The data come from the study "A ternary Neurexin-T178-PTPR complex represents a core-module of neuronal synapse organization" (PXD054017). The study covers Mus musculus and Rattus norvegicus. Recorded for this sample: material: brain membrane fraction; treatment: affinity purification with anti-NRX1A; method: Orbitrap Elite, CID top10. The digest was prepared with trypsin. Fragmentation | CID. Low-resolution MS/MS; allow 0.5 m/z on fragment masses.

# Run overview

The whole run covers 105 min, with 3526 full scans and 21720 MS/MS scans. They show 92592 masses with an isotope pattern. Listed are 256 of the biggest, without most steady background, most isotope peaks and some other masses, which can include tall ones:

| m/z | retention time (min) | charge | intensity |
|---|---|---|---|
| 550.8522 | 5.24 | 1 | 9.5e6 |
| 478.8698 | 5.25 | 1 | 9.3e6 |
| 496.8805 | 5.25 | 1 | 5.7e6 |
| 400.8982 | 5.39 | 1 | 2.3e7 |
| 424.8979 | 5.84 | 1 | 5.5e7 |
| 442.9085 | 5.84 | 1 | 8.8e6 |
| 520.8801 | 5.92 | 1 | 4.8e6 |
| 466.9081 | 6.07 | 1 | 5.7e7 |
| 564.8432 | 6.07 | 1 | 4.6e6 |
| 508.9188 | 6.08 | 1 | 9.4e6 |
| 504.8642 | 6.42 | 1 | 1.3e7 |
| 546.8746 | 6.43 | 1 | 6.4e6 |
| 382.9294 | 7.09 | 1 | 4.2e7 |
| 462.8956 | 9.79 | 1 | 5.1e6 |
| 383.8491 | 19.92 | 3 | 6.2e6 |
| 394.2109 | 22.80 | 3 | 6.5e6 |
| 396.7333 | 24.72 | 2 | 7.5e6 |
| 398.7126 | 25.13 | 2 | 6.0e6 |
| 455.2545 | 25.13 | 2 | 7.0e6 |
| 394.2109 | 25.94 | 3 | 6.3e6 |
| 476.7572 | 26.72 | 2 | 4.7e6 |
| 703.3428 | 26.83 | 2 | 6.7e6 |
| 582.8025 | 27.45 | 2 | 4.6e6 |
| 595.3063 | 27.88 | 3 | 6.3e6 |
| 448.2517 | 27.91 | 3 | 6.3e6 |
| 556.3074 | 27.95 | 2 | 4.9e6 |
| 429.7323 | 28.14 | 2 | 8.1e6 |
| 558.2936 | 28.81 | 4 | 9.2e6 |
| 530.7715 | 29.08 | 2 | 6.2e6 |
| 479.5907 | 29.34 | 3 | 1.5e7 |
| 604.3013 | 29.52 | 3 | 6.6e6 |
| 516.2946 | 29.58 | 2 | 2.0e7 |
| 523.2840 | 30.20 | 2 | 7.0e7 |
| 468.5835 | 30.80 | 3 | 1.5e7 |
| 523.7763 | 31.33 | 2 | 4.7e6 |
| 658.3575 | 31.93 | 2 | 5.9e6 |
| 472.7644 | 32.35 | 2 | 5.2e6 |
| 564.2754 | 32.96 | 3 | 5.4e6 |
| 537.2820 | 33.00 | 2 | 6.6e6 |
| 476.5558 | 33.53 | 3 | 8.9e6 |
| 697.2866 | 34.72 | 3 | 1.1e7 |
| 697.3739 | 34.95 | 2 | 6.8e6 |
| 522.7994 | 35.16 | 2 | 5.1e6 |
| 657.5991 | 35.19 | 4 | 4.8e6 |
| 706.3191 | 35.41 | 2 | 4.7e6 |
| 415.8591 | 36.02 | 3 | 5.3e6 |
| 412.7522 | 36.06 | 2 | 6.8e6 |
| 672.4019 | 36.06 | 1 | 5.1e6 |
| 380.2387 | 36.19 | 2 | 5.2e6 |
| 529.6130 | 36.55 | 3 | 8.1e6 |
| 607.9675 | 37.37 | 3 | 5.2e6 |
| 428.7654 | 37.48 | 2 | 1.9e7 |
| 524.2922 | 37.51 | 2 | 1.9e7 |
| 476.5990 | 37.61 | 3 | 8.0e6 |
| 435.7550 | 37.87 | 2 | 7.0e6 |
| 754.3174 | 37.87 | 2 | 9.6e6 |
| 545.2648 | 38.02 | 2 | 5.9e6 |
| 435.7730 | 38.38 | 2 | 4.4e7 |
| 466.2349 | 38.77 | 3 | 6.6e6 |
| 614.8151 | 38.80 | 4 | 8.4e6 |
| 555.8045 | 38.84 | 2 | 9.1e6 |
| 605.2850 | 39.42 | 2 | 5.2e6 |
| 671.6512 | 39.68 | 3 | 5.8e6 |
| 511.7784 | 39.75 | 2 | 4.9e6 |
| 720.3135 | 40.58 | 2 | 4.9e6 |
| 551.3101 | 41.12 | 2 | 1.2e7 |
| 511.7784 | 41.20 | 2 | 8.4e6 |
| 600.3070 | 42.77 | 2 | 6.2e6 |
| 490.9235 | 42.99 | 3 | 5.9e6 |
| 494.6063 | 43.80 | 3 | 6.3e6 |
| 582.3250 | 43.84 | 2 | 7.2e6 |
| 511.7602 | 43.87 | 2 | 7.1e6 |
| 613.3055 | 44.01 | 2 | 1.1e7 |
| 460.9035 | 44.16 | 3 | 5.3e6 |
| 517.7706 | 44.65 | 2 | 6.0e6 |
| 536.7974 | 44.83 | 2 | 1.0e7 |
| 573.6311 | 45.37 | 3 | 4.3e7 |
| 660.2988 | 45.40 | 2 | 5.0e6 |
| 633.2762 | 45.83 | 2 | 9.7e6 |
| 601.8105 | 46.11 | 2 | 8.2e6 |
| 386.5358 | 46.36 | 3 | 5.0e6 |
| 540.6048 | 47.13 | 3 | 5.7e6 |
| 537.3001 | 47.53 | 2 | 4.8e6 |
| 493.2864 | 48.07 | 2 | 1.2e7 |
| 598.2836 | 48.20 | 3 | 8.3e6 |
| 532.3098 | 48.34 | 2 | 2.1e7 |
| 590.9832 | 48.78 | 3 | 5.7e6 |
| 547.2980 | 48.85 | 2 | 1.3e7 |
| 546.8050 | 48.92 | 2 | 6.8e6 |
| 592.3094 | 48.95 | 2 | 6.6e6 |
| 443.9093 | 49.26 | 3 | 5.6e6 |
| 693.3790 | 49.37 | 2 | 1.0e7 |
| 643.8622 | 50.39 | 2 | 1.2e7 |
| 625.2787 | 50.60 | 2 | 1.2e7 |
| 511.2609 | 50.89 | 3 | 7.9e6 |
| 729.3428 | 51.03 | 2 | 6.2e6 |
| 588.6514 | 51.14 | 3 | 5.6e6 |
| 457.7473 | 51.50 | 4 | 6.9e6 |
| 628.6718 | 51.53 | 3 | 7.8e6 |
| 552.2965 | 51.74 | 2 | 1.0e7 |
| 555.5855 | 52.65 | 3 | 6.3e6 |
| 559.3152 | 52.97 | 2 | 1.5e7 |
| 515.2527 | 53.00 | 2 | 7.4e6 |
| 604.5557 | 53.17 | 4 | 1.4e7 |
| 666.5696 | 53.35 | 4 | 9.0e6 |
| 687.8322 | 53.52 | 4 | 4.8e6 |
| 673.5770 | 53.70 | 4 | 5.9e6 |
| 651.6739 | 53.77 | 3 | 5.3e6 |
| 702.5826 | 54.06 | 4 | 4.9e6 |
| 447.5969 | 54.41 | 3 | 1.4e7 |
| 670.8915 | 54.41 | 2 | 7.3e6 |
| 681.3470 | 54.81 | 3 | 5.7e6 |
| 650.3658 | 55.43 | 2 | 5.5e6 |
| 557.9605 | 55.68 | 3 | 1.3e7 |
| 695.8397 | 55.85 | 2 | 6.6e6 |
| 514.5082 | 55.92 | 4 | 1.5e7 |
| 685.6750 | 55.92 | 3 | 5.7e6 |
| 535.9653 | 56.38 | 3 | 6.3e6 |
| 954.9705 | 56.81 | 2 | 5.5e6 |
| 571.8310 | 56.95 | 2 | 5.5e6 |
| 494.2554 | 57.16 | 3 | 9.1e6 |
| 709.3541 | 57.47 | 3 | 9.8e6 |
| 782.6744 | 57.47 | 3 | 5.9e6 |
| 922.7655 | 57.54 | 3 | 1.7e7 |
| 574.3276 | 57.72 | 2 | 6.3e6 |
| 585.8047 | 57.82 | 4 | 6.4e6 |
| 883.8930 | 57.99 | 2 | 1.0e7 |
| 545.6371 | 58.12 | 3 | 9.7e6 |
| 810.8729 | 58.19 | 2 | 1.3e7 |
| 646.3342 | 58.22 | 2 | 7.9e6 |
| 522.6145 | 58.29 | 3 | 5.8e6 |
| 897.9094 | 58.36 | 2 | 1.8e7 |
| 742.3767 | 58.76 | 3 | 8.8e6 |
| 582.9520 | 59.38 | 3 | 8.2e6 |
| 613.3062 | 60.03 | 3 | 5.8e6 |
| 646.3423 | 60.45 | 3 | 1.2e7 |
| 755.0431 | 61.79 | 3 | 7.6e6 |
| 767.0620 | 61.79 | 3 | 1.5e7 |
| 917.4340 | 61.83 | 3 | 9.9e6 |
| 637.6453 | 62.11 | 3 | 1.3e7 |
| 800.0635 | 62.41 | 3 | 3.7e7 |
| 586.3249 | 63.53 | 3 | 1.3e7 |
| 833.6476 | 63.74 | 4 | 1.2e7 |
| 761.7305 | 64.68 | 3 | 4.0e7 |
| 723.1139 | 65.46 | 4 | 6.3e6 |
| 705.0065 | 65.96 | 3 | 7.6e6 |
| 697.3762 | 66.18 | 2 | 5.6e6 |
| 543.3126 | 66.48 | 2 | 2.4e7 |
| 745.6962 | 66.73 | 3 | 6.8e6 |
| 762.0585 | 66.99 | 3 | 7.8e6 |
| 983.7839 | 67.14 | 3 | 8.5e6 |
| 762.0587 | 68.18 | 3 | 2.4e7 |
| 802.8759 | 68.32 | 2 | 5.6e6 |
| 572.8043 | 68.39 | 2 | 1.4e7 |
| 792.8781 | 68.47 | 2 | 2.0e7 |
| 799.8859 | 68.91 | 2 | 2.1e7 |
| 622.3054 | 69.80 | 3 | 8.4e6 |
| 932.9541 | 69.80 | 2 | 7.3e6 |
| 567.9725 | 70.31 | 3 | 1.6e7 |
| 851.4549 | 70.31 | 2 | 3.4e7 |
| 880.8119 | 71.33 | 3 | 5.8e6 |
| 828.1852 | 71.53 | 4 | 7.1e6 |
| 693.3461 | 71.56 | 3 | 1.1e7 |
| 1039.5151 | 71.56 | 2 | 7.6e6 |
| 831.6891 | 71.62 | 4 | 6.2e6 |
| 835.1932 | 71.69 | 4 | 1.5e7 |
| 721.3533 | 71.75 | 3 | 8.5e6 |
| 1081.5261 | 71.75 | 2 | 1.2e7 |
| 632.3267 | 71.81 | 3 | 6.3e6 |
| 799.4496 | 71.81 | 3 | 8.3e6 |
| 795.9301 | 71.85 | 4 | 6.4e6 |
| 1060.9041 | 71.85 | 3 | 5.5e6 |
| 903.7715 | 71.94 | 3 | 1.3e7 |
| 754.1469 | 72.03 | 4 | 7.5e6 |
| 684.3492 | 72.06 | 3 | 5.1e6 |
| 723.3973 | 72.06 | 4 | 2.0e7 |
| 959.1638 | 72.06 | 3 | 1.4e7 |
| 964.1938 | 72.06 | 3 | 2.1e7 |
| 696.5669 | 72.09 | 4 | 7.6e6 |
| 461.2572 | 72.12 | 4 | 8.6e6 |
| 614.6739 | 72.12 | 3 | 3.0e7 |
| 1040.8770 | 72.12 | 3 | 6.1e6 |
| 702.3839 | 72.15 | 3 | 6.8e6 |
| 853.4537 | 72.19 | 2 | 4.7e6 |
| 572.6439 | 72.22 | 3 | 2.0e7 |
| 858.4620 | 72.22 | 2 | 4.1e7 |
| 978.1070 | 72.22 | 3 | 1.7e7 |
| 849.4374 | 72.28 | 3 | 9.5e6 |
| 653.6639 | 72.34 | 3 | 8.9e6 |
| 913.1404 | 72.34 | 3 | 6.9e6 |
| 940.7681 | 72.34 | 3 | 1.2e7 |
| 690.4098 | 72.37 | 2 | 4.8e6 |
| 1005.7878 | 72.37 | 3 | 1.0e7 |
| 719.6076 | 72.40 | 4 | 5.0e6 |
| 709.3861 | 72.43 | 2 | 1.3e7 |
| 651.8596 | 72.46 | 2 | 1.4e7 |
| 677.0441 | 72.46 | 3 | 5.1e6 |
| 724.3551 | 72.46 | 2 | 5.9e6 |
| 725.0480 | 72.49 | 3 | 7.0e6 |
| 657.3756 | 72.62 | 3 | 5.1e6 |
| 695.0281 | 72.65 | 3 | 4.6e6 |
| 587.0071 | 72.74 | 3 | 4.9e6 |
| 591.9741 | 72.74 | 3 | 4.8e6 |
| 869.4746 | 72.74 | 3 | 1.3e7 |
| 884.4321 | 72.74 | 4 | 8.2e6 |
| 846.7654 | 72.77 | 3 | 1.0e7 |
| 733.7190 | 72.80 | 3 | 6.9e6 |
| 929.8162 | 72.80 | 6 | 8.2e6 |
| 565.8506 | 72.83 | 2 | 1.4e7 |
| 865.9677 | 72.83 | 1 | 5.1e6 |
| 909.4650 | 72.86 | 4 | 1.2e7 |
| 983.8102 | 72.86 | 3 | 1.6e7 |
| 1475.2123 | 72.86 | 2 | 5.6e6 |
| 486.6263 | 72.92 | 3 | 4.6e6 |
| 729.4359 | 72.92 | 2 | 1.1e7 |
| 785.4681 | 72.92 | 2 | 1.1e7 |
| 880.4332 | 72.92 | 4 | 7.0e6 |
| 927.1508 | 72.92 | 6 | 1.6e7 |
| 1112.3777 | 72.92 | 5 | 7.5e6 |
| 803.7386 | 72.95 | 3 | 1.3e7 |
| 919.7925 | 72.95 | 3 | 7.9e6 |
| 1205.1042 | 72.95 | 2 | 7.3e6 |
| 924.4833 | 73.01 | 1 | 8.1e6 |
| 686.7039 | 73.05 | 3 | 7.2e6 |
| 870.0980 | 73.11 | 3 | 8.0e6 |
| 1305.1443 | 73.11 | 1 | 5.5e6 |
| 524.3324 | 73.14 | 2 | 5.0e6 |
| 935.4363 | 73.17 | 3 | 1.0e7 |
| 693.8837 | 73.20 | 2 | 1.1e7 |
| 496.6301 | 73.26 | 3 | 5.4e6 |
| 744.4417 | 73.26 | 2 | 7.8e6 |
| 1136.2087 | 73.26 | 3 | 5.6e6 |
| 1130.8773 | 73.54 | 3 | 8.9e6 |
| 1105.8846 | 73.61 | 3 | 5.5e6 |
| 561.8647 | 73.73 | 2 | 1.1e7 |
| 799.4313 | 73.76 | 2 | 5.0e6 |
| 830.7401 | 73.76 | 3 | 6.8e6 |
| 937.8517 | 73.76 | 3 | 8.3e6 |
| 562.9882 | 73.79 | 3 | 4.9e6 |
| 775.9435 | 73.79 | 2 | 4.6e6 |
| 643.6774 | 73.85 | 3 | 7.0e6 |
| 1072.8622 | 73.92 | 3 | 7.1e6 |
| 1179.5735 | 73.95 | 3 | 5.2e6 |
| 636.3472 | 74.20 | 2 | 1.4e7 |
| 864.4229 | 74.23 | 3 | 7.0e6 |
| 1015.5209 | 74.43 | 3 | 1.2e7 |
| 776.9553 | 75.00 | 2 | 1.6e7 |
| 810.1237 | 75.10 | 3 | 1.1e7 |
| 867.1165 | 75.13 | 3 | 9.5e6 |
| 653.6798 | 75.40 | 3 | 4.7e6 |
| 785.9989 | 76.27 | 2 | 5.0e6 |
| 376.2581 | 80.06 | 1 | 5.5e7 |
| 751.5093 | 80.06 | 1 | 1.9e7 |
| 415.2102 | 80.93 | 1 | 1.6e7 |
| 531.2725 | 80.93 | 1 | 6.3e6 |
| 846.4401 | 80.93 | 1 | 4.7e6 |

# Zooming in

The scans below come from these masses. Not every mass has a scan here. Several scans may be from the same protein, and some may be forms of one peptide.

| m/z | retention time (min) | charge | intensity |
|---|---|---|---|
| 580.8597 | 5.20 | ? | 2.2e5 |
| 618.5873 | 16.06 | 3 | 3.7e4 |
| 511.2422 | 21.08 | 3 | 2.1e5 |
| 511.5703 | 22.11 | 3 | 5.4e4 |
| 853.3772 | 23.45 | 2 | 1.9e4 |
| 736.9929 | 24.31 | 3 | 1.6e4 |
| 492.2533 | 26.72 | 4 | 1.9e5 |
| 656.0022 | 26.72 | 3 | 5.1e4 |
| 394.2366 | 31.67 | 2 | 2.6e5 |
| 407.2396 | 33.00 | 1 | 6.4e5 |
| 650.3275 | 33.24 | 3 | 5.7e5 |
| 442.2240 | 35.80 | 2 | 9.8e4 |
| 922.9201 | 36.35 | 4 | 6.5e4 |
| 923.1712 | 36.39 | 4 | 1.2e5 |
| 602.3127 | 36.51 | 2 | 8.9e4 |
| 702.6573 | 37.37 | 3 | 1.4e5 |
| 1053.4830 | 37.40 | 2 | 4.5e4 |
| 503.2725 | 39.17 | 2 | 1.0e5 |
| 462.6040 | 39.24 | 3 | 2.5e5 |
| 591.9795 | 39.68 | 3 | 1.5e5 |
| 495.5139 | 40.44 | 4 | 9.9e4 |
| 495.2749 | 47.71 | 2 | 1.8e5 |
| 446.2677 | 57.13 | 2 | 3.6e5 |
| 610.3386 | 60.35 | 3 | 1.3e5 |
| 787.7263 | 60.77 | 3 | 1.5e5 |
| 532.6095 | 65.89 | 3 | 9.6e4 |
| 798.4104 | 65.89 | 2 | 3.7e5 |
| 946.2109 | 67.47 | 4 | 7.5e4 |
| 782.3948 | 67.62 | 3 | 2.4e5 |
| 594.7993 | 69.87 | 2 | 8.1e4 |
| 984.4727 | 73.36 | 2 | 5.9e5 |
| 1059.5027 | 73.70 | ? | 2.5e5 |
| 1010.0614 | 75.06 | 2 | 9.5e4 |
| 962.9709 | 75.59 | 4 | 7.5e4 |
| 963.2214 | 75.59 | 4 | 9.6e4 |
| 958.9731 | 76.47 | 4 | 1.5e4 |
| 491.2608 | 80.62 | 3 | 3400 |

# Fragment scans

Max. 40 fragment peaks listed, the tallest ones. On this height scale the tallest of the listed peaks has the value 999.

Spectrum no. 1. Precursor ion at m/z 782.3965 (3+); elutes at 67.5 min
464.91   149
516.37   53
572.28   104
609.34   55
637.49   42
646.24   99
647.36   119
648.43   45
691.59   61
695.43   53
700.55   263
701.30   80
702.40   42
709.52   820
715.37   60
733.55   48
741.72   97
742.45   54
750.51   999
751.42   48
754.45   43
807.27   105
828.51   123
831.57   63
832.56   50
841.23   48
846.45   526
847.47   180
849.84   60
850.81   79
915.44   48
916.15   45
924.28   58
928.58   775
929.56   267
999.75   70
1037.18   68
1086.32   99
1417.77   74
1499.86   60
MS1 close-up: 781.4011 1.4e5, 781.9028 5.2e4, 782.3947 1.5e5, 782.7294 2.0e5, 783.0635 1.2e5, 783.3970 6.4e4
Possible peptides:
1. HGTGPPVSLPEC(+57.02)NAPALMELVR (high)
Assignments:
- 750.51: y13++
- 709.52: b14++
- 928.58: y8
- 846.45: b9
- 929.56: y8 iso1
- 700.55: b14-H2O++
- 847.47: b9 iso1
- 464.91: y8++
- 828.51: b9-H2O
- 647.36: y5
- 807.27: y14++
- 646.24: b7
- 1086.32: b21++
- 741.72: y13-H2O++
- 850.81: y15++
- 1417.77: b14
- 999.75: y9
- 831.57: y7
- 715.37: b8-H2O
- 1499.86: y13
- 849.84: b17++
- 742.45: y6-H2O
- 516.37: y4
- 733.55: b8
- 648.43: y5 iso1
- 637.49: y11++

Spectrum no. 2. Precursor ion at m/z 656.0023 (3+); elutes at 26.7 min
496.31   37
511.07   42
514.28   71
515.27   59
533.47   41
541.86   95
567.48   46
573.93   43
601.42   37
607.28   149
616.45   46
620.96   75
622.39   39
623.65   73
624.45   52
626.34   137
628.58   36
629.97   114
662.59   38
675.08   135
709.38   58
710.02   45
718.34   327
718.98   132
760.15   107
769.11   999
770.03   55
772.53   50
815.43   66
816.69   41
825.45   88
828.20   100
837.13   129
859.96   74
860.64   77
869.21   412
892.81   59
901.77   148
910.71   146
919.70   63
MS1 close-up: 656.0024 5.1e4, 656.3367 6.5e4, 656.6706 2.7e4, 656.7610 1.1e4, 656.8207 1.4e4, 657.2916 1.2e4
Possible peptides:
1. QTSLTSSQLTEEKKEEK (very high)
Assignments:
- 769.11: y13++
- 869.21: y15++
- 718.34: y12++
- 910.71: b16++ or y16-H2O++
- 675.08: y11++
- 837.13: b15-H2O++
- 825.45: y14++
- 514.28: b5-NH3
- 567.48: y9++

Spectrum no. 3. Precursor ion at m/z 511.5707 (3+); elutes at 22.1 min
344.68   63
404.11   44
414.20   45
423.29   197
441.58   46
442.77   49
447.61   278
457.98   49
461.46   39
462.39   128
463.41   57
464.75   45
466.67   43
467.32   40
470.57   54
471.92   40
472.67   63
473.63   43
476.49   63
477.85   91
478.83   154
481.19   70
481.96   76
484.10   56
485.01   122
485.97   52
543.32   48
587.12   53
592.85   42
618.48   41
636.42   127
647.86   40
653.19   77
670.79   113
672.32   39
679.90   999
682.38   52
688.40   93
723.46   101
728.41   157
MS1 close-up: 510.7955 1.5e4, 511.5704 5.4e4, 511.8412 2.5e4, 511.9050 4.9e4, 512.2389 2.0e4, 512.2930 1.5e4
Possible peptides:
1. SSSSVHLM(+15.99)PQSNN(+0.98)K (low)
2. SSSSVHLM(+15.99)PQ(+0.98)SNNK (very low)
3. SSSSVHLM(+15.99)PQSN(+0.98)NK (very low)
Assignments for the leading candidate:
- 679.90: y12++
- 423.29: b8++
- 636.42: y11++ or b12++
- 670.79: y12-H2O++
- 723.46: y13++
- 688.40: y6

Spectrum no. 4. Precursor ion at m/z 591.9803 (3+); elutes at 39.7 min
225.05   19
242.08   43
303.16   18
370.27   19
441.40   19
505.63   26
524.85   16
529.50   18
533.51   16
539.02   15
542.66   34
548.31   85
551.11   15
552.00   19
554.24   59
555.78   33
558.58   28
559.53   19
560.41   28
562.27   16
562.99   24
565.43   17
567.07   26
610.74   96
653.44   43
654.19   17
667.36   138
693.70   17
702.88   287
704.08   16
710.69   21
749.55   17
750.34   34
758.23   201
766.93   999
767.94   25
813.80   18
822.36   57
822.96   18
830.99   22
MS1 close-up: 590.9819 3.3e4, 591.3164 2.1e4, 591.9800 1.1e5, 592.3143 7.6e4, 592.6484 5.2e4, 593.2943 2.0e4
Possible peptides:
1. LQQALTQLQSAC(+57.02)EKR (very high)
Assignments:
- 766.93: y13++
- 702.88: y12++
- 758.23: y13-H2O++ or y13-NH3++
- 667.36: y11++
- 610.74: y10++
- 554.24: b5
- 242.08: b2
- 750.34: y6
- 560.41: y9++
- 830.99: y14++

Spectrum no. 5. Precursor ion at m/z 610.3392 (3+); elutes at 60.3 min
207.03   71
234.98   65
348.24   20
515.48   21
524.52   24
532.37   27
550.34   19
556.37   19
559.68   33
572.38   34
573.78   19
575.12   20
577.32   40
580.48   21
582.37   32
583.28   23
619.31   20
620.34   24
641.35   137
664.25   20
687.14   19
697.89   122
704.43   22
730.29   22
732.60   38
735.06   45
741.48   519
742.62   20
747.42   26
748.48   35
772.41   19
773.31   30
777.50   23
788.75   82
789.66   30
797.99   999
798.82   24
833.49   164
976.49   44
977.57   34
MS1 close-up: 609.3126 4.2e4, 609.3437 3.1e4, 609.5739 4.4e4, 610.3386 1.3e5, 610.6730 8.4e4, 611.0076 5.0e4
Possible peptides:
1. YALSLYTQTTDALIKK (very high)
Assignments:
- 797.99: y14++
- 741.48: y13++
- 641.35: y11++
- 697.89: y12++
- 788.75: y7 or y14-H2O++
- 207.03: a2
- 234.98: b2
- 572.38: y5
- 620.34: b11-H2O++
- 348.24: b3

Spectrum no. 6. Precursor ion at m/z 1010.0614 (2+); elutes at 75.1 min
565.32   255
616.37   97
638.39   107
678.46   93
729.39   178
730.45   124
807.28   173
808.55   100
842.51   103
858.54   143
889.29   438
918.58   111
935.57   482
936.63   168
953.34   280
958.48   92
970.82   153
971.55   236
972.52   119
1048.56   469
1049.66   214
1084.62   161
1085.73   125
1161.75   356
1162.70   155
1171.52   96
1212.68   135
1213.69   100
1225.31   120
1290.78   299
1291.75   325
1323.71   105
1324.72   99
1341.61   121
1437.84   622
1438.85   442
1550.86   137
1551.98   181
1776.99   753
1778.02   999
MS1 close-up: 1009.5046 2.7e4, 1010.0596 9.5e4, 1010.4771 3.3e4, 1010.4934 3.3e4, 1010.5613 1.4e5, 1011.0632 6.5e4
Possible peptides:
1. NKPEIFELIQEIFAVTK (very high)
Assignments:
- 1778.02: y15 iso1
- 1776.99: y15
- 1437.84: y12
- 935.57: y8
- 1048.56: y9
- 1438.85: y12 iso1
- 889.29: y15++
- 1161.75: y10
- 1290.78: y11
- 953.34: y16++
- 565.32: y5 or b5-NH3
- 971.55: b8
- 1049.66: y9 iso1
- 729.39: b6
- 936.63: y8 iso1
- 1084.62: b9
- 1162.70: y10 iso1
- 858.54: b7
- 1550.86: y13
- 1212.68: b10
- 1085.73: b9 iso1
- 1341.61: b11
- 972.52: b8 iso1
- 918.58: y8-NH3
- 1323.71: b11-H2O
- 1213.69: b10 iso1
- 678.46: y6

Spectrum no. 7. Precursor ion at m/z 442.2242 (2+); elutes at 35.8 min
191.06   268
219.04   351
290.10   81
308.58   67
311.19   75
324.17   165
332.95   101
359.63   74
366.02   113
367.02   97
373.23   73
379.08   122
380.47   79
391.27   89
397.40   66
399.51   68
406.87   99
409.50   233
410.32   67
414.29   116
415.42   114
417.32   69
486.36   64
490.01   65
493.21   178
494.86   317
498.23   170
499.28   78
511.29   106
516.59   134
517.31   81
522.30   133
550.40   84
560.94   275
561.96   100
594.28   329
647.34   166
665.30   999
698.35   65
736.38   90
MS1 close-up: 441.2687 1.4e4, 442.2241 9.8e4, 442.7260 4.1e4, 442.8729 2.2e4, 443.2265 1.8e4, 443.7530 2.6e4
Possible peptides:
1. FAATNFGR (very high)
Assignments:
- 665.30: y6
- 219.04: b2
- 594.28: y5
- 191.06: a2
- 493.21: y4
- 647.34: y6-H2O
- 379.08: y3
- 736.38: y7
- 391.27: b4
- 290.10: b3
- 359.63: y7-H2O++
- 373.23: b4-H2O

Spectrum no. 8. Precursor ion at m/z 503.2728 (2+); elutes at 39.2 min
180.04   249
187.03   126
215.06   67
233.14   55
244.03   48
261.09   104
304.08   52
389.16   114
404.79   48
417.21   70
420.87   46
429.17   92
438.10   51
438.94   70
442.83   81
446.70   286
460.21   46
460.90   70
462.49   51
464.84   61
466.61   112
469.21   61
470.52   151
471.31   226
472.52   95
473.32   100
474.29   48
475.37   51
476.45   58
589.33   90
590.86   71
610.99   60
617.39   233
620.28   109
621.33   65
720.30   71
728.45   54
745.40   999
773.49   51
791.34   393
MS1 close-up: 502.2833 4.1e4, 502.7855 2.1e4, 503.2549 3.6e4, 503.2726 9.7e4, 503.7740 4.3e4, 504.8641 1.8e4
Possible peptides:
1. IM(+15.99)QLSLER (very high)
Assignments:
- 745.40: y6
- 446.70: y7++
- 617.39: y5
- 389.16: b3
- 261.09: b2
- 589.33: b5
- 417.21: y3
- 233.14: a2
- 728.45: y6-NH3
- 304.08: y2

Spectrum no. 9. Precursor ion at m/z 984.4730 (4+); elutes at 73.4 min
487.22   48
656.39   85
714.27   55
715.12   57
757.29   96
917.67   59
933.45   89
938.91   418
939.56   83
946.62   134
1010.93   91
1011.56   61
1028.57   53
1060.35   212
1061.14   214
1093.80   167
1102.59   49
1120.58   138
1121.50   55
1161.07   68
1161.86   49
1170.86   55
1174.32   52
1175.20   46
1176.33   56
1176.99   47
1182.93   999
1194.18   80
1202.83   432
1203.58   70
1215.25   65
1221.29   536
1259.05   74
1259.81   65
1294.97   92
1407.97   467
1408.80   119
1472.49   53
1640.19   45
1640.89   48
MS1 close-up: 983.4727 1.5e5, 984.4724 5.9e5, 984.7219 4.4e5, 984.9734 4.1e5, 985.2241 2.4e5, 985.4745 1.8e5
Possible peptides:
1. IC(+57.02)DPGLTSFEPEALGNLVEGM(+15.99)DFHKFYFENLLSK isolated at M+1 (high)
Assignments:
- 1182.93: y31+++
- 1221.29: y32+++
- 1407.97: y24++
- 1202.83: y20++
- 938.91: y24+++
- 1093.80: y28+++
- 1120.58: b10
- 946.62: y15++
- 757.29: b7
- 1294.97: y22++
- 1010.93: y16++
- 656.39: b6
- 1259.05: y21++
- 1121.50: b10 iso1
- 1472.49: y25++
- 1174.32: y19++
- 1102.59: b10-H2O
- 1640.19: y28++

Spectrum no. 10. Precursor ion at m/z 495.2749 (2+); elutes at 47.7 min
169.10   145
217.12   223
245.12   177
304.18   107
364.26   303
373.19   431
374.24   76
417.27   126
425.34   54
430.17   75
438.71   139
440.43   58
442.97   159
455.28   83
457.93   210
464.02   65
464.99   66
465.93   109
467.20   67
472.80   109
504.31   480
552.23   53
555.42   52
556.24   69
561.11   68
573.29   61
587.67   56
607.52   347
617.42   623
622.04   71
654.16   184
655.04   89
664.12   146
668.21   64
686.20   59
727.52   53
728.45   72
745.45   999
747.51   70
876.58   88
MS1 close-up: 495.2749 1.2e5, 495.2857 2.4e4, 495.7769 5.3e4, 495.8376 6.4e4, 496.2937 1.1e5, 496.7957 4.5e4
Compared with scan 8, the neutral mass is about 16.00 Da lighter. The peaks in common include that scan's y2, y3, y5 and y6. Shifted by that mass, divided by the ion's charge: that scan's b2 to 245.12, b3 to 373.19, b5 to 573.29, y7++ to 438.71.
Possible peptides:
1. IMQLSLER (very high)
Assignments:
- 745.45: y6
- 617.42: y5
- 504.31: y4
- 373.19: b3
- 364.26: y6-H2O++
- 217.12: a2
- 245.12: b2
- 438.71: y7++
- 417.27: y3
- 304.18: y2
- 876.58: y7
- 374.24: b3 iso1
- 728.45: y6-NH3
- 556.24: b5-NH3
- 573.29: b5
- 727.52: y6-H2O
- 555.42: b5-H2O

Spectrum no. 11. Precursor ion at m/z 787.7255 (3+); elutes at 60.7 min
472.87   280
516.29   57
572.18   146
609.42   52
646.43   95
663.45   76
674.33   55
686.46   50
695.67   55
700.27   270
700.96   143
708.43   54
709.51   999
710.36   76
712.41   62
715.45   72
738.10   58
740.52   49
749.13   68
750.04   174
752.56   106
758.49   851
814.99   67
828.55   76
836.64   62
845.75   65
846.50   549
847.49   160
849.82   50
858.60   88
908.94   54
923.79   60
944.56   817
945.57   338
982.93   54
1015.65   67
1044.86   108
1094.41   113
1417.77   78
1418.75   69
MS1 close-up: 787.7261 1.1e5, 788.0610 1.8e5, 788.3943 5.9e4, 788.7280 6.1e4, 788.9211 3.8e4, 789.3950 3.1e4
Against scan 1, this peptide measures about 15.99 Da heavier. Shared peaks include scan 1's b7, b9, b14, b14++ and y4. Moved by the same mass, divided by the ion's charge: that scan's b21++ to 1094.41, y5 to 663.45, y8 to 944.56, y9 to 1015.65, y14++ to 814.99.
Possible peptides:
1. HGTGPPVSLPEC(+57.02)NAPALM(+15.99)ELVR (very high)
Assignments:
- 709.51: b14++
- 944.56: y8
- 846.50: b9
- 945.57: y8 iso1
- 1094.41: b21++
- 1044.86: b20++
- 646.43: b7
- 858.60: y15++
- 1417.77: b14
- 828.55: b9-H2O
- 663.45: y5
- 715.45: b8-H2O
- 814.99: y14++
- 1015.65: y9
- 923.79: b18++
- 516.29: y4

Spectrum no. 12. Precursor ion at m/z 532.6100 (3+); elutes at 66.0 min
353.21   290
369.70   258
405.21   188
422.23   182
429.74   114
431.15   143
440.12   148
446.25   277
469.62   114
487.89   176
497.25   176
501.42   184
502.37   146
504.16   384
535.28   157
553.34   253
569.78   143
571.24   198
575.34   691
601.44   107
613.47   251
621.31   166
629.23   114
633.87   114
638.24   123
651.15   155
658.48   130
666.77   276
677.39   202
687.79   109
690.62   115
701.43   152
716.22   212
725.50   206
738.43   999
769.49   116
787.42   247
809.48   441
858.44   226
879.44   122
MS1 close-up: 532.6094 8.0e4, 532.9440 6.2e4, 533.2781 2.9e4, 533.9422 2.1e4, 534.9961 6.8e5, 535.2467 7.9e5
Possible peptides:
1. ELQSISEAYESLVK (very high)
Assignments:
- 738.43: y6
- 575.34: y5
- 809.48: y7
- 353.21: b3-H2O
- 446.25: y4
- 369.70: y6++
- 553.34: b5-H2O
- 613.47: y11++
- 787.42: b7
- 858.44: b8
- 677.39: y12++
- 571.24: b5
- 405.21: y7++
- 569.78: y10++
- 429.74: b8++

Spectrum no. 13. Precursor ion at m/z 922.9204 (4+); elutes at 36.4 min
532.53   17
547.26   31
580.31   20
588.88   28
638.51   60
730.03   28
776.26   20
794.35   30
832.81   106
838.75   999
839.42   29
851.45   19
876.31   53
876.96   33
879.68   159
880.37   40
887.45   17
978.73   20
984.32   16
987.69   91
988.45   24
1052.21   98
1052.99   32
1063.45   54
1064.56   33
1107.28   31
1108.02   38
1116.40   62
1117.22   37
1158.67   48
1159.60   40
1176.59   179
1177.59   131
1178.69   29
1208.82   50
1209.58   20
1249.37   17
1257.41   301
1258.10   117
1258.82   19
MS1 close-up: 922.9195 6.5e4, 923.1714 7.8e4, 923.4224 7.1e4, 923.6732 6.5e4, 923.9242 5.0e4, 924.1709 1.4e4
Possible peptides:
1. EGPRPEQGPDIPGQQEESPQQEPSSERGDSVGER (high)
Assignments:
- 838.75: y23+++
- 1257.41: y23++
- 1176.59: b11
- 879.68: y16++
- 1177.59: b11 iso1
- 832.81: y23-NH3+++ or y23-H2O+++
- 1052.21: y19++
- 987.69: y18++
- 1063.45: b10
- 1208.82: y22++
- 1158.67: b11-H2O
- 1064.56: b10 iso1
- 547.26: y5
- 794.35: b7
- 588.88: b11++
- 730.03: b14++
- 776.26: b7-H2O
- 851.45: b8

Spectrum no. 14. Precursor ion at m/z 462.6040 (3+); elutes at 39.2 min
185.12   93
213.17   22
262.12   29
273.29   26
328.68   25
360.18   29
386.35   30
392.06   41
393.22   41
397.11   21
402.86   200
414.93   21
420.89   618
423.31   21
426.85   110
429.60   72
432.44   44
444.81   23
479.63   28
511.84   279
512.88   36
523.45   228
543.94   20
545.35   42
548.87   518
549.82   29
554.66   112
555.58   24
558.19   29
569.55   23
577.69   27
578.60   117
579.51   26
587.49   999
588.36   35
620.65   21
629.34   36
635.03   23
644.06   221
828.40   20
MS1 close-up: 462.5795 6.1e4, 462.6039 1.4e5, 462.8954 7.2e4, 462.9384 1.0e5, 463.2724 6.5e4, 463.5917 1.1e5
Possible peptides:
1. VIKLEEELREK (very high)
Assignments:
- 587.49: y9++
- 420.89: b7++
- 523.45: y8++
- 644.06: y10++
- 578.60: y9-H2O++
- 185.12: a2
- 432.44: y3
- 545.35: y4
- 273.29: y4++
- 213.17: b2
- 620.65: b10++

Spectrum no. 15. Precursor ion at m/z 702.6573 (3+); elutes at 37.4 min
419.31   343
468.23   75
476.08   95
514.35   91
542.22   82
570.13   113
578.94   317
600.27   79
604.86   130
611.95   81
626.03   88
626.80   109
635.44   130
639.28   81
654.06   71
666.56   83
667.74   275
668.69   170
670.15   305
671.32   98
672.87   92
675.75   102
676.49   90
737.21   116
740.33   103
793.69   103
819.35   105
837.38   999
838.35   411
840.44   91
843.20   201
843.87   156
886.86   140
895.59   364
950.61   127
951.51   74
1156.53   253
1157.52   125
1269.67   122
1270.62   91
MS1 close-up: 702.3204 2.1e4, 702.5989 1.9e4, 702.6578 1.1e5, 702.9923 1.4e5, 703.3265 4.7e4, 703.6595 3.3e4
Possible peptides:
1. STQPQQNNEELPTYEEAK (very high)
Assignments:
- 837.38: y7
- 838.35: y7 iso1
- 895.59: y15++
- 419.31: y7++
- 578.94: b10++
- 670.15: b6
- 1156.53: b10
- 635.44: b11++
- 604.86: y10++
- 950.61: y8 or y16-H2O++
- 1157.52: b10 iso1
- 1269.67: b11
- 819.35: y7-H2O
- 740.33: y6
- 671.32: b6 iso1
- 476.08: y4 or y8++
- 1270.62: b11 iso1
- 514.35: b9++ or a5
- 542.22: b5
- 639.28: y5

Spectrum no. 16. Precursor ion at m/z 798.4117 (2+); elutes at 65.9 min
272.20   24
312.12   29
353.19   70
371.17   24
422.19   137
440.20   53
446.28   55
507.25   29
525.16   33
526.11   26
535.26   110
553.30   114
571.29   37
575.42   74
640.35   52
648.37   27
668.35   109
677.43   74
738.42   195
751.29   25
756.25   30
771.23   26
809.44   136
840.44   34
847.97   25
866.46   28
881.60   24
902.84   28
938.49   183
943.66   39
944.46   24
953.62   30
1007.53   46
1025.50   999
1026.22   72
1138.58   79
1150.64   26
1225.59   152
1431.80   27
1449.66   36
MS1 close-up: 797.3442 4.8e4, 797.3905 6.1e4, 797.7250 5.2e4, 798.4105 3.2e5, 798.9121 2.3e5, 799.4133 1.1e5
The same neutral mass as scan 12, at another charge and at about the same time. The peaks in common include that scan's b5, y4, y5, y6, y7 and y12++.
Possible peptides:
1. ELQSISEAYESLVK (very high)
Assignments:
- 1025.50: y9
- 738.42: y6
- 938.49: y8
- 1225.59: y11
- 809.44: y7
- 553.30: b5-H2O
- 668.35: y12-H2O++
- 1138.58: y10
- 677.43: y12++
- 575.42: y5
- 353.19: b3-H2O
- 446.28: y4
- 440.20: b4-H2O
- 640.35: b6-H2O
- 1007.53: y9-H2O
- 571.29: b5
- 1449.66: b13
- 840.44: b8-H2O
- 1431.80: b13-H2O
- 1150.64: b10
- 371.17: b3

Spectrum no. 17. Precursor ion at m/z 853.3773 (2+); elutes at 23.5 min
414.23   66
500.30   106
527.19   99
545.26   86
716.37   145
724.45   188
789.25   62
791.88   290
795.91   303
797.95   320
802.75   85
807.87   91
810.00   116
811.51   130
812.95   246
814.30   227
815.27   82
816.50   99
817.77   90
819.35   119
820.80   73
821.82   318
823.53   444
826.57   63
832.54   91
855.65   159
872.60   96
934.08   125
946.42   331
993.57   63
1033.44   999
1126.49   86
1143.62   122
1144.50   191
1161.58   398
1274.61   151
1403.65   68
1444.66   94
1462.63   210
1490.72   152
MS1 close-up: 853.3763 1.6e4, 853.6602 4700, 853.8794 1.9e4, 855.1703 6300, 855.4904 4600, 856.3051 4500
Possible peptides:
1. SQSELQSDDSEGAQPK (very high)
Assignments:
- 1033.44: y10
- 1161.58: y11
- 946.42: y9
- 814.30: y8-NH3
- 1462.63: b14
- 1144.50: y11-NH3
- 1490.72: y14
- 1274.61: y12
- 716.37: y7
- 810.00: y15++
- 500.30: y5
- 527.19: b5-H2O
- 1444.66: b14-H2O
- 545.26: b5
- 815.27: y8-NH3 iso1
- 1403.65: y13
- 414.23: b4-H2O

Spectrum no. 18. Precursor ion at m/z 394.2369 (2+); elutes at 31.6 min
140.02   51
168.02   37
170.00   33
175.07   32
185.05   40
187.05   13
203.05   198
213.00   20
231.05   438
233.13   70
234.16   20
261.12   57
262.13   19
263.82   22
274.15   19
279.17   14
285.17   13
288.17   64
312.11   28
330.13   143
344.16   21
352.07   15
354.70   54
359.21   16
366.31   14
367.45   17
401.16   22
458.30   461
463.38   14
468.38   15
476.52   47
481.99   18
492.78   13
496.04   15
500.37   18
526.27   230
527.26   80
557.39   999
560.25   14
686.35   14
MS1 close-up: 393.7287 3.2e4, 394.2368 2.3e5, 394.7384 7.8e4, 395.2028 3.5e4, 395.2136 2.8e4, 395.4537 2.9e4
Possible peptides:
1. TEVAVLR (very high)
Assignments:
- 557.39: y5
- 458.30: y4
- 231.05: b2
- 203.05: a2
- 330.13: b3
- 288.17: y2
- 175.07: y1
- 312.11: b3-H2O
- 401.16: b4
- 213.00: b2-H2O

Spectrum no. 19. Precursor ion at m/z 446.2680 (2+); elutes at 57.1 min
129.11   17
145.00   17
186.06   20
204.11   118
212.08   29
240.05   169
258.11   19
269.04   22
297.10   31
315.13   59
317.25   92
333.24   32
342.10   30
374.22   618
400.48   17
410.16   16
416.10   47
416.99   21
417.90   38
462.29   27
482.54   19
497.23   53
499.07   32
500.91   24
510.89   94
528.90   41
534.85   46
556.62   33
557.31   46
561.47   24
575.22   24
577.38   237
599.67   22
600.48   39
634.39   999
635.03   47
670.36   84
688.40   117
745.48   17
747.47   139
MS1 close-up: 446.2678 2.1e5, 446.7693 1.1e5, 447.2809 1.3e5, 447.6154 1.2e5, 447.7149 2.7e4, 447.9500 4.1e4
Possible peptides:
1. GSIGFLLGK (very high)
Assignments:
- 634.39: y6
- 374.22: y7++
- 577.38: y5
- 240.05: b3-H2O
- 747.47: y7
- 204.11: y2
- 688.40: b7
- 317.25: y3
- 670.36: b7-H2O
- 315.13: b4
- 557.31: b6-H2O
- 417.90: y8++
- 297.10: b4-H2O
- 462.29: b5
- 575.22: b6
- 186.06: y2-H2O
- 258.11: b3
- 129.11: y1-H2O
- 745.48: b8

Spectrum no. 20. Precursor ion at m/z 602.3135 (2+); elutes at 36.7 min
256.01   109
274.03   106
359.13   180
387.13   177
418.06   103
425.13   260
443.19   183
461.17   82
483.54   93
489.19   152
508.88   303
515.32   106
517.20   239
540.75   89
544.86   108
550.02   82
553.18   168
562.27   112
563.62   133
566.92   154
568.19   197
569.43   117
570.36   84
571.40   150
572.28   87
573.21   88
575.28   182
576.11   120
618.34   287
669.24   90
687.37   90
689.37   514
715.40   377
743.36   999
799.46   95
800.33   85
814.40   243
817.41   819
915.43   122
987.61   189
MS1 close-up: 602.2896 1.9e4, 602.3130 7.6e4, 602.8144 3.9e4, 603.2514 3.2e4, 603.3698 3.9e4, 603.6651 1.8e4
Possible peptides:
1. DTGIQATGLEAK (very high)
Assignments:
- 817.41: y8
- 689.37: y7
- 618.34: y6
- 517.20: y5
- 568.19: b6-H2O
- 987.61: y10
- 443.19: y4-NH3
- 359.13: a4
- 387.13: b4
- 256.01: b3-H2O
- 544.86: y11++
- 274.03: b3
- 515.32: b5
- 799.46: y8-H2O
- 669.24: b7-H2O
- 687.37: b7

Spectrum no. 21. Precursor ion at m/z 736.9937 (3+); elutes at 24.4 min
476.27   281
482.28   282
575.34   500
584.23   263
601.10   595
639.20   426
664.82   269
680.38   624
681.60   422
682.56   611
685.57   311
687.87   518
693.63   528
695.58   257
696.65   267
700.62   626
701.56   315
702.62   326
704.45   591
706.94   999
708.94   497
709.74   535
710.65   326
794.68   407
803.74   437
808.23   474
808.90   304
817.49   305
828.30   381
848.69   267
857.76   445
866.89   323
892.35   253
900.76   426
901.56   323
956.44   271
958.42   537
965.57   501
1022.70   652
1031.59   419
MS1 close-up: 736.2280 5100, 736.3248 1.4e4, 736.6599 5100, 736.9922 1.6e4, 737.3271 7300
Possible peptides:
1. EYDGHEDKAAESHYVSQNK isolated at M+2 (moderate)
Assignments:
- 958.42: y17++
- 693.63: y18+++
- 575.34: y5
- 803.74: y14++
- 639.20: y17+++
- 900.76: y16++
- 476.27: y4
- 956.44: b8-H2O
- 584.23: b5-H2O

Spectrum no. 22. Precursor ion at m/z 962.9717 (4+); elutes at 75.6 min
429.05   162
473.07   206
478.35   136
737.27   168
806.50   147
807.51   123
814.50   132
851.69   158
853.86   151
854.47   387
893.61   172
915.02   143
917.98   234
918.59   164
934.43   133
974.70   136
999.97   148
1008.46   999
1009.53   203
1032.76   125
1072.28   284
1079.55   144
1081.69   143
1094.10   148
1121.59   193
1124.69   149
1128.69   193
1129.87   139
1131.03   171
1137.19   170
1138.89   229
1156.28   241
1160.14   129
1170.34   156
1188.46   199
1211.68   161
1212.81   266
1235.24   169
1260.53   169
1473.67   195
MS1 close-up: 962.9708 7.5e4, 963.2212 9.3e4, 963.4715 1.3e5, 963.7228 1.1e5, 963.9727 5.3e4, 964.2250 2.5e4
Possible peptides:
1. GTGNVPASAC(+57.02)SSVAQDADNVLQPIM(+15.99)DLLDSNLTLFAK (high)
Assignments:
- 1008.46: y9
- 917.98: y16++
- 1138.89: y20++
- 1009.53: y9 iso1
- 1188.46: b13
- 1121.59: y10
- 737.27: b9-H2O
- 429.05: b5
- 853.86: y15++
- 806.50: y7
- 478.35: y4
- 974.70: y17++

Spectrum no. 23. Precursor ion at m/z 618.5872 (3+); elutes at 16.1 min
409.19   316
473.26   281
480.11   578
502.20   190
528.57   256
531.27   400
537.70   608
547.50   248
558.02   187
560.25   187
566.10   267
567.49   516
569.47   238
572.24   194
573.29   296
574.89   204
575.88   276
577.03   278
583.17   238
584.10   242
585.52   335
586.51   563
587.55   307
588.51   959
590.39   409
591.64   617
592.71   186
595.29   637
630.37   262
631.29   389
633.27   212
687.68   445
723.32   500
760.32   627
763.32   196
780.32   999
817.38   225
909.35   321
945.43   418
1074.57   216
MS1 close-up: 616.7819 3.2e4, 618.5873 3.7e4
Possible peptides:
1. SREEEEGQEGQDAM(+15.99)SR (very high)
Assignments:
- 780.32: y7
- 595.29: y5
- 760.32: b6
- 537.70: b9++
- 480.11: y4
- 723.32: y6
- 687.68: b12++
- 945.43: b8
- 631.29: b5
- 909.35: y8
- 409.19: y3
- 473.26: b8++
- 566.10: b10++
- 630.37: b11++
- 817.38: b7
- 1074.57: b9
- 763.32: y7-NH3
- 502.20: b4

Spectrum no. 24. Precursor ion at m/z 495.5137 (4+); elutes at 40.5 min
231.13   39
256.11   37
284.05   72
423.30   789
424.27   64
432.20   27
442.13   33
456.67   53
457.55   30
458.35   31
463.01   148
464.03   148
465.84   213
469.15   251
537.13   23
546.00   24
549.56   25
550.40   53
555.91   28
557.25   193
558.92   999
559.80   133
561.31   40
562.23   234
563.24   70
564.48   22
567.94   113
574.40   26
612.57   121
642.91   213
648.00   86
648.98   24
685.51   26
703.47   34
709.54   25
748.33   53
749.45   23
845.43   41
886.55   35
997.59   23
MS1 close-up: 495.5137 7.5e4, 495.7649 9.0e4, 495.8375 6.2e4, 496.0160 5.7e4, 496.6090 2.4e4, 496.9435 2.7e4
Possible peptides:
1. RITADQALKHPWVC(+57.02)QR (very high)
Assignments:
- 558.92: b10-H2O++
- 423.30: y6++
- 562.23: y4
- 557.25: b5
- 463.01: y3
- 612.57: y9++
- 567.94: b10++
- 648.00: y10++
- 563.24: y4 iso1
- 748.33: y5
- 845.43: y6
- 442.13: b4
- 555.91: y8++
- 709.54: b12++
- 997.59: b9
- 749.45: y5 iso1

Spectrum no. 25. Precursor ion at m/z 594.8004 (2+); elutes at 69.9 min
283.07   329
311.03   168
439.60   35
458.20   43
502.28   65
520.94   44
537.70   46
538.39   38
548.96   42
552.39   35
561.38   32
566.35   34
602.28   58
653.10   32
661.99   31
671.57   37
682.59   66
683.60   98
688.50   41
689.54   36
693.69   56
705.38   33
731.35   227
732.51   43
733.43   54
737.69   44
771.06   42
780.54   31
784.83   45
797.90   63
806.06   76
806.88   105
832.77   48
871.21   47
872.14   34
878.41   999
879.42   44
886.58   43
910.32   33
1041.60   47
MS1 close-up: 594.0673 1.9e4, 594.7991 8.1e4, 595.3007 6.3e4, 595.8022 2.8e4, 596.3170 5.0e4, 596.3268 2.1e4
Possible peptides:
1. FYFENLLS(+27.99)K (high)
Assignments:
- 878.41: y7
- 283.07: a2
- 731.35: y6
- 311.03: b2
- 602.28: y5
- 1041.60: y8
- 879.42: y7 iso1
- 458.20: b3
- 732.51: y6 iso1
- 910.32: b7-NH3

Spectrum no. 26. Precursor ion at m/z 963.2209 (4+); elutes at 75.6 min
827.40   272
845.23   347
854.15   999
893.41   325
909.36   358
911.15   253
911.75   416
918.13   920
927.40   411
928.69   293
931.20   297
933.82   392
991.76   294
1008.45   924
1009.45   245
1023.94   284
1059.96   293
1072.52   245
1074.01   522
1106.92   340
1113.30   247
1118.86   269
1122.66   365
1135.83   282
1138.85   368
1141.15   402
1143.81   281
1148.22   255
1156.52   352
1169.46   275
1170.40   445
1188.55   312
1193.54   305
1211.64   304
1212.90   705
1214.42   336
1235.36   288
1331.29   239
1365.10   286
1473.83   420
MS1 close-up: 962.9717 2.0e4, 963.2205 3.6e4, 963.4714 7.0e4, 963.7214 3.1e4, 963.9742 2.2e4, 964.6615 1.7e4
Possible peptides:
1. GTGNVPASAC(+57.02)SSVAQDADNVLQPIM(+15.99)DLLDSNLTLFAK isolated at M+1 (low)
2. GTGNVPASAC(+57.02)SSVAQDADN(+0.98)VLQPIM(+15.99)DLLDSNLTLFAK (very low)
Assignments for the leading candidate:
- 1008.45: y9
- 918.13: y16++
- 1138.85: y20++
- 845.23: b18++
- 893.41: y8
- 1188.55: b13
- 1365.10: b27++
- 1023.94: y18++
- 1009.45: y9 iso1
- 1331.29: y24++

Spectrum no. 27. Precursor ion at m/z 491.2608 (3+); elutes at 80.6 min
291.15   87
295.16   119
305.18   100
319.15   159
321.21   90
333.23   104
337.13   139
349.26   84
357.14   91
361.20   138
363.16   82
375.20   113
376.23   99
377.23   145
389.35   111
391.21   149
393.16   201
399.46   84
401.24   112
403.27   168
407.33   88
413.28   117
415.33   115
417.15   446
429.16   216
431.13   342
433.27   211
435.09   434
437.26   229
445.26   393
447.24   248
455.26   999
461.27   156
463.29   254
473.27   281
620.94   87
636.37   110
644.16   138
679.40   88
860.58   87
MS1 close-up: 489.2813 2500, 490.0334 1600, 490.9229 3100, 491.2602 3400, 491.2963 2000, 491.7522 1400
Possible peptides: no peptide assigned

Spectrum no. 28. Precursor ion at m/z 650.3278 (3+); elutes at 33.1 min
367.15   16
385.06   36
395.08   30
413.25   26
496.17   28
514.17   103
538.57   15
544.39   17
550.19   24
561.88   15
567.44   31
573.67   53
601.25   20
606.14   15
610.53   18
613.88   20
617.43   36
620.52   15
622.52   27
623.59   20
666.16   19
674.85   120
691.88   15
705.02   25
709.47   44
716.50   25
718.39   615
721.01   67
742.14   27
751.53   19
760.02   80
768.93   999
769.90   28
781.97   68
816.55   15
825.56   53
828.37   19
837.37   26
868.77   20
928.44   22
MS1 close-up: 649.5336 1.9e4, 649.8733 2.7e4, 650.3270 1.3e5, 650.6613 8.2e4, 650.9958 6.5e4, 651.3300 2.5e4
Against scan 2, this peptide measures about 17.02 Da lighter. Recurring here: scan 2's y9++, y11++, y12++, y13++ and y14++.
Possible peptides:
1. (-17.03)-QTSLTSSQLTEEKKEEK (high)
Assignments:
- 768.93: y13++
- 718.39: y12++
- 674.85: y11++
- 514.17: b5
- 825.56: y14++
- 567.44: y9++
- 496.17: b5-H2O
- 837.37: b15++
- 413.25: b4
- 601.25: b6

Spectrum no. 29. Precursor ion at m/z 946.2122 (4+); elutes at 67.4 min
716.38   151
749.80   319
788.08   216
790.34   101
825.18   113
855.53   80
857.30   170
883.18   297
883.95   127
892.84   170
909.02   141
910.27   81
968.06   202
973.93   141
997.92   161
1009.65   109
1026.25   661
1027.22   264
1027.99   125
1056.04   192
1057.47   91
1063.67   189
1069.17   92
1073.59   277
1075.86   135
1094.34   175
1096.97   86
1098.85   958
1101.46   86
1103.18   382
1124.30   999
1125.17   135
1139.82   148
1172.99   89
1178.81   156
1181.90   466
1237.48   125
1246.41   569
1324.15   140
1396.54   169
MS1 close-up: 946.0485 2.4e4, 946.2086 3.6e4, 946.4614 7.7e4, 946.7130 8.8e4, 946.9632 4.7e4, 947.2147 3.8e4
Possible peptides:
1. TFVQTQSAQGSGVEDPVGEVSVHVELFTHPGTGEQK (high)
Assignments:
- 1124.30: y21++
- 1026.25: y19++
- 1246.41: y23++
- 1181.90: y22++
- 1103.18: y32+++
- 749.80: y21+++
- 1396.54: y27++
- 997.92: y18++ or y29+++
- 1178.81: y34+++
- 716.38: y7
- 973.93: y28+++
- 1324.15: y25++
- 1075.86: y20++
- 1101.46: y10

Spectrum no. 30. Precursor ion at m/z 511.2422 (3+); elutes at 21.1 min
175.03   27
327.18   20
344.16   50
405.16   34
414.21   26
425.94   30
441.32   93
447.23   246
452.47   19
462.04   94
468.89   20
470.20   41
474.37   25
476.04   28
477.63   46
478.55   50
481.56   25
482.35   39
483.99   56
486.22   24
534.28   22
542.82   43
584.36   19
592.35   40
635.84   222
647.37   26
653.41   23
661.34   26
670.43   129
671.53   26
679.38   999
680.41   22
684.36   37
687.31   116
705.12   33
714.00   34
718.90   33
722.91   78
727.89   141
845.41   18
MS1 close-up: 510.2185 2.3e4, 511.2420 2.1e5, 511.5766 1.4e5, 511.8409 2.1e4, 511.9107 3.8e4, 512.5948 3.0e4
Possible peptides:
1. SSSSVHLM(+15.99)PQSNNK (very high)
Assignments:
- 679.38: y12++
- 447.23: y12-H2O+++
- 635.84: y11++
- 670.43: y12-H2O++ or y6-NH3
- 687.31: y6
- 462.04: y4
- 722.91: y13++
- 344.16: y6++
- 542.82: y9++
- 592.35: y10++
- 175.03: b2
- 474.37: y8++
- 845.41: b8

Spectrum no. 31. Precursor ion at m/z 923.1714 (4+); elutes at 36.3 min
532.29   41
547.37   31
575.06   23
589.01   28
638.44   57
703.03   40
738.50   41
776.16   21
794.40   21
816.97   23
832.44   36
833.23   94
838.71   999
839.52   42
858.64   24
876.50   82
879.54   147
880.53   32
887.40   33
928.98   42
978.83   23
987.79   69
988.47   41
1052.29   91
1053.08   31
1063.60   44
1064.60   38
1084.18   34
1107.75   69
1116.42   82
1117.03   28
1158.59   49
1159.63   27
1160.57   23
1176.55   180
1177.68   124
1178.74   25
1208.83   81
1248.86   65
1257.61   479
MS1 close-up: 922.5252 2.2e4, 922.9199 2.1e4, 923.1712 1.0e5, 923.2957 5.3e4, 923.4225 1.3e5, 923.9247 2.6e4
Possible peptides:
1. EGPRPEQGPDIPGQQEESPQQ(+0.98)EPSSERGDSVGER (very low)
2. EGPRPEQGPDIPGQQEESPQ(+0.98)QEPSSERGDSVGER (very low)
3. EGPRPEQGPDIPGQQEESPQQEPSSERGDSVGER isolated at M+1 (very low)
4. EGPRPEQGPDIPGQQ(+0.98)EESPQQEPSSERGDSVGER (very low)
Assignments for the leading candidate:
- 838.71: y23+++
- 1257.61: y23++
- 1176.55: b11
- 1177.68: b11 iso1
- 1052.29: y19++ or y29+++
- 1116.42: y20++
- 876.50: y24+++
- 1158.59: b11-H2O
- 1063.60: b10
- 532.29: b10++
- 1064.60: b10 iso1
- 547.37: y5
- 794.40: b7

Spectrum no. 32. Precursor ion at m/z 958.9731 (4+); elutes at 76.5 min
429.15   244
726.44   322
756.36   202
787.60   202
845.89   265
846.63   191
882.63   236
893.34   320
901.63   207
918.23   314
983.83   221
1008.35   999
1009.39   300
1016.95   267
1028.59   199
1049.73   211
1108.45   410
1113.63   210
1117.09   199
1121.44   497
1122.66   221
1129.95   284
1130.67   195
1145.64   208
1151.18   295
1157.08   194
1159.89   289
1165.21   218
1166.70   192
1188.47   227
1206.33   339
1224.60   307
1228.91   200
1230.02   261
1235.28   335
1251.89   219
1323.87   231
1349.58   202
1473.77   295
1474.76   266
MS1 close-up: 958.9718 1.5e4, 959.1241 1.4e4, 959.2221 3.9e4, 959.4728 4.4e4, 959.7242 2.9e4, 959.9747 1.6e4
Compared with scan 22, the neutral mass is about 15.99 Da lighter. Shared peaks include scan 22's b5, b13, y9 and y10. Moved by the same mass, divided by the ion's charge: scan 22's y15++ to 845.89, y20++ to 1130.67.
Possible peptides:
1. GTGNVPASAC(+57.02)SSVAQDADNVLQPIMDLLDSNLTLFAK (low)
Assignments:
- 1008.35: y9
- 1121.44: y10
- 893.34: y8
- 1009.39: y9 iso1
- 845.89: y15++
- 429.15: b5
- 1188.47: b13
- 901.63: b19++
- 1349.58: y12
- 1130.67: y20++
- 1157.08: y21-H2O++

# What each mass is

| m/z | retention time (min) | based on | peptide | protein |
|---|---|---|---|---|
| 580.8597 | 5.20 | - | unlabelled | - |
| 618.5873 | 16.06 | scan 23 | SREEEEGQEGQDAM(+15.99)SR | Unc13a |
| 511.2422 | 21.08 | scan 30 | SSSSVHLM(+15.99)PQSNNK | Camk2g |
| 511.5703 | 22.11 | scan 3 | SSSSVHLM(+15.99)PQSNN(+0.98)K (site uncertain) | Camk2g |
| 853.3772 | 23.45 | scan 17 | SQSELQSDDSEGAQPK | Unc13c |
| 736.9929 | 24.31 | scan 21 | EYDGHEDKAAESHYVSQNK isolated at M+2 (uncertain) | Amotl1, if the peptide is right |
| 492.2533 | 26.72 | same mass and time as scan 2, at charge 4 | QTSLTSSQLTEEKKEEK | Amotl1 |
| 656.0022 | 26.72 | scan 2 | QTSLTSSQLTEEKKEEK | Amotl1 |
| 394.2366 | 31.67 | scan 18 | TEVAVLR | Amotl1 |
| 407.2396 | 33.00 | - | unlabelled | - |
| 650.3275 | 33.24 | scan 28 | (-17.03)-QTSLTSSQLTEEKKEEK | Amotl1 |
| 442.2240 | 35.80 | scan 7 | FAATNFGR | Unc13c |
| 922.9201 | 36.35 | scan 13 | EGPRPEQGPDIPGQQEESPQQEPSSERGDSVGER | non-specific serine/threonine protein kinase (A6JB87) |
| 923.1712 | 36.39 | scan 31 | EGPRPEQGPDIPGQQEESPQQ(+0.98)EPSSERGDSVGER (only a guess) | non-specific serine/threonine protein kinase (A6JB87), if the peptide is right |
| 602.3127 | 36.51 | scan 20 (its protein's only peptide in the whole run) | DTGIQATGLEAK | Ankrd24 (rests on one peptide) |
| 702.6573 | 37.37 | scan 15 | STQPQQNNEELPTYEEAK | Amotl1 |
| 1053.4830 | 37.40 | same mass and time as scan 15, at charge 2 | STQPQQNNEELPTYEEAK | Amotl1 |
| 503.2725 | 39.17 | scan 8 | IM(+15.99)QLSLER | Amotl1 |
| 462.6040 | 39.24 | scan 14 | VIKLEEELREK | Amotl1 |
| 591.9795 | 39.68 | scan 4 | LQQALTQLQSAC(+57.02)EKR | Amotl1 |
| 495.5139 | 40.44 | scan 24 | RITADQALKHPWVC(+57.02)QR | Camk2g |
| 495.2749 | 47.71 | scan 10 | IMQLSLER | Amotl1 |
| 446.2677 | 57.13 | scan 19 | GSIGFLLGK | Amotl1 |
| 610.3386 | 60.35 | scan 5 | YALSLYTQTTDALIKK | Unc13c |
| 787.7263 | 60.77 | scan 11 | HGTGPPVSLPEC(+57.02)NAPALM(+15.99)ELVR | Amotl1 |
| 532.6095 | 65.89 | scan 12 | ELQSISEAYESLVK | Amotl1 |
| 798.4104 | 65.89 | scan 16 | ELQSISEAYESLVK | Amotl1 |
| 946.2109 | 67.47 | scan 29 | TFVQTQSAQGSGVEDPVGEVSVHVELFTHPGTGEQK | Unc13a |
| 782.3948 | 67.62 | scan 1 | HGTGPPVSLPEC(+57.02)NAPALMELVR | Amotl1 |
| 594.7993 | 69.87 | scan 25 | FYFENLLS(+27.99)K | Camk2g |
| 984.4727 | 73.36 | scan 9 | IC(+57.02)DPGLTSFEPEALGNLVEGM(+15.99)DFHKFYFENLLSK isolated at M+1 | Camk2g |
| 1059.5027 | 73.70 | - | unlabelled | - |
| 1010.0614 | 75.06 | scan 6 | NKPEIFELIQEIFAVTK | Unc13a |
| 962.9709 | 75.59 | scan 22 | GTGNVPASAC(+57.02)SSVAQDADNVLQPIM(+15.99)DLLDSNLTLFAK | Unc13a |
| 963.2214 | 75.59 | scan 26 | GTGNVPASAC(+57.02)SSVAQDADNVLQPIM(+15.99)DLLDSNLTLFAK isolated at M+1 (only a guess) | Unc13a, if the peptide is right |
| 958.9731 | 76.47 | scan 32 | GTGNVPASAC(+57.02)SSVAQDADNVLQPIMDLLDSNLTLFAK (uncertain) | Unc13a, if the peptide is right |
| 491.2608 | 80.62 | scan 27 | unlabelled | - |

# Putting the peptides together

- Scans 1, 2, 4, 8, 10, 11, 12, 14, 15, 16, 18, 19 and 28: 9 peptides of Angiomotin-like protein 1 (Amotl1, Q9D4H4). These scans cover residues 178-195, 277-284, 369-375, 486-499, 603-613, 623-637, 661-682, 818-834 and 839-847 of its 968 residues. Scan 21 may belong here too.
- Scans 3, 9, 24, 25 and 30: 4 peptides of Calcium/calmodulin-dependent protein kinase type II subunit gamma (Camk2g, Q923T9). These scans cover residues 260-275, 334-347 and 423-456 of its 529 residues.
- Scans 5, 7 and 17: 3 peptides of Protein unc-13 homolog C (Unc13c, Q8K0T7). These scans cover residues 758-773, 1465-1472 and 2008-2023 of its 2210 residues.
- Scans 6, 22, 23 and 29: 4 peptides of Protein unc-13 homolog A (Unc13a, Q4KUS2). These scans cover residues 440-455, 646-662, 1337-1373 and 1520-1555 of its 1712 residues. Scans 26 and 32 may belong here too.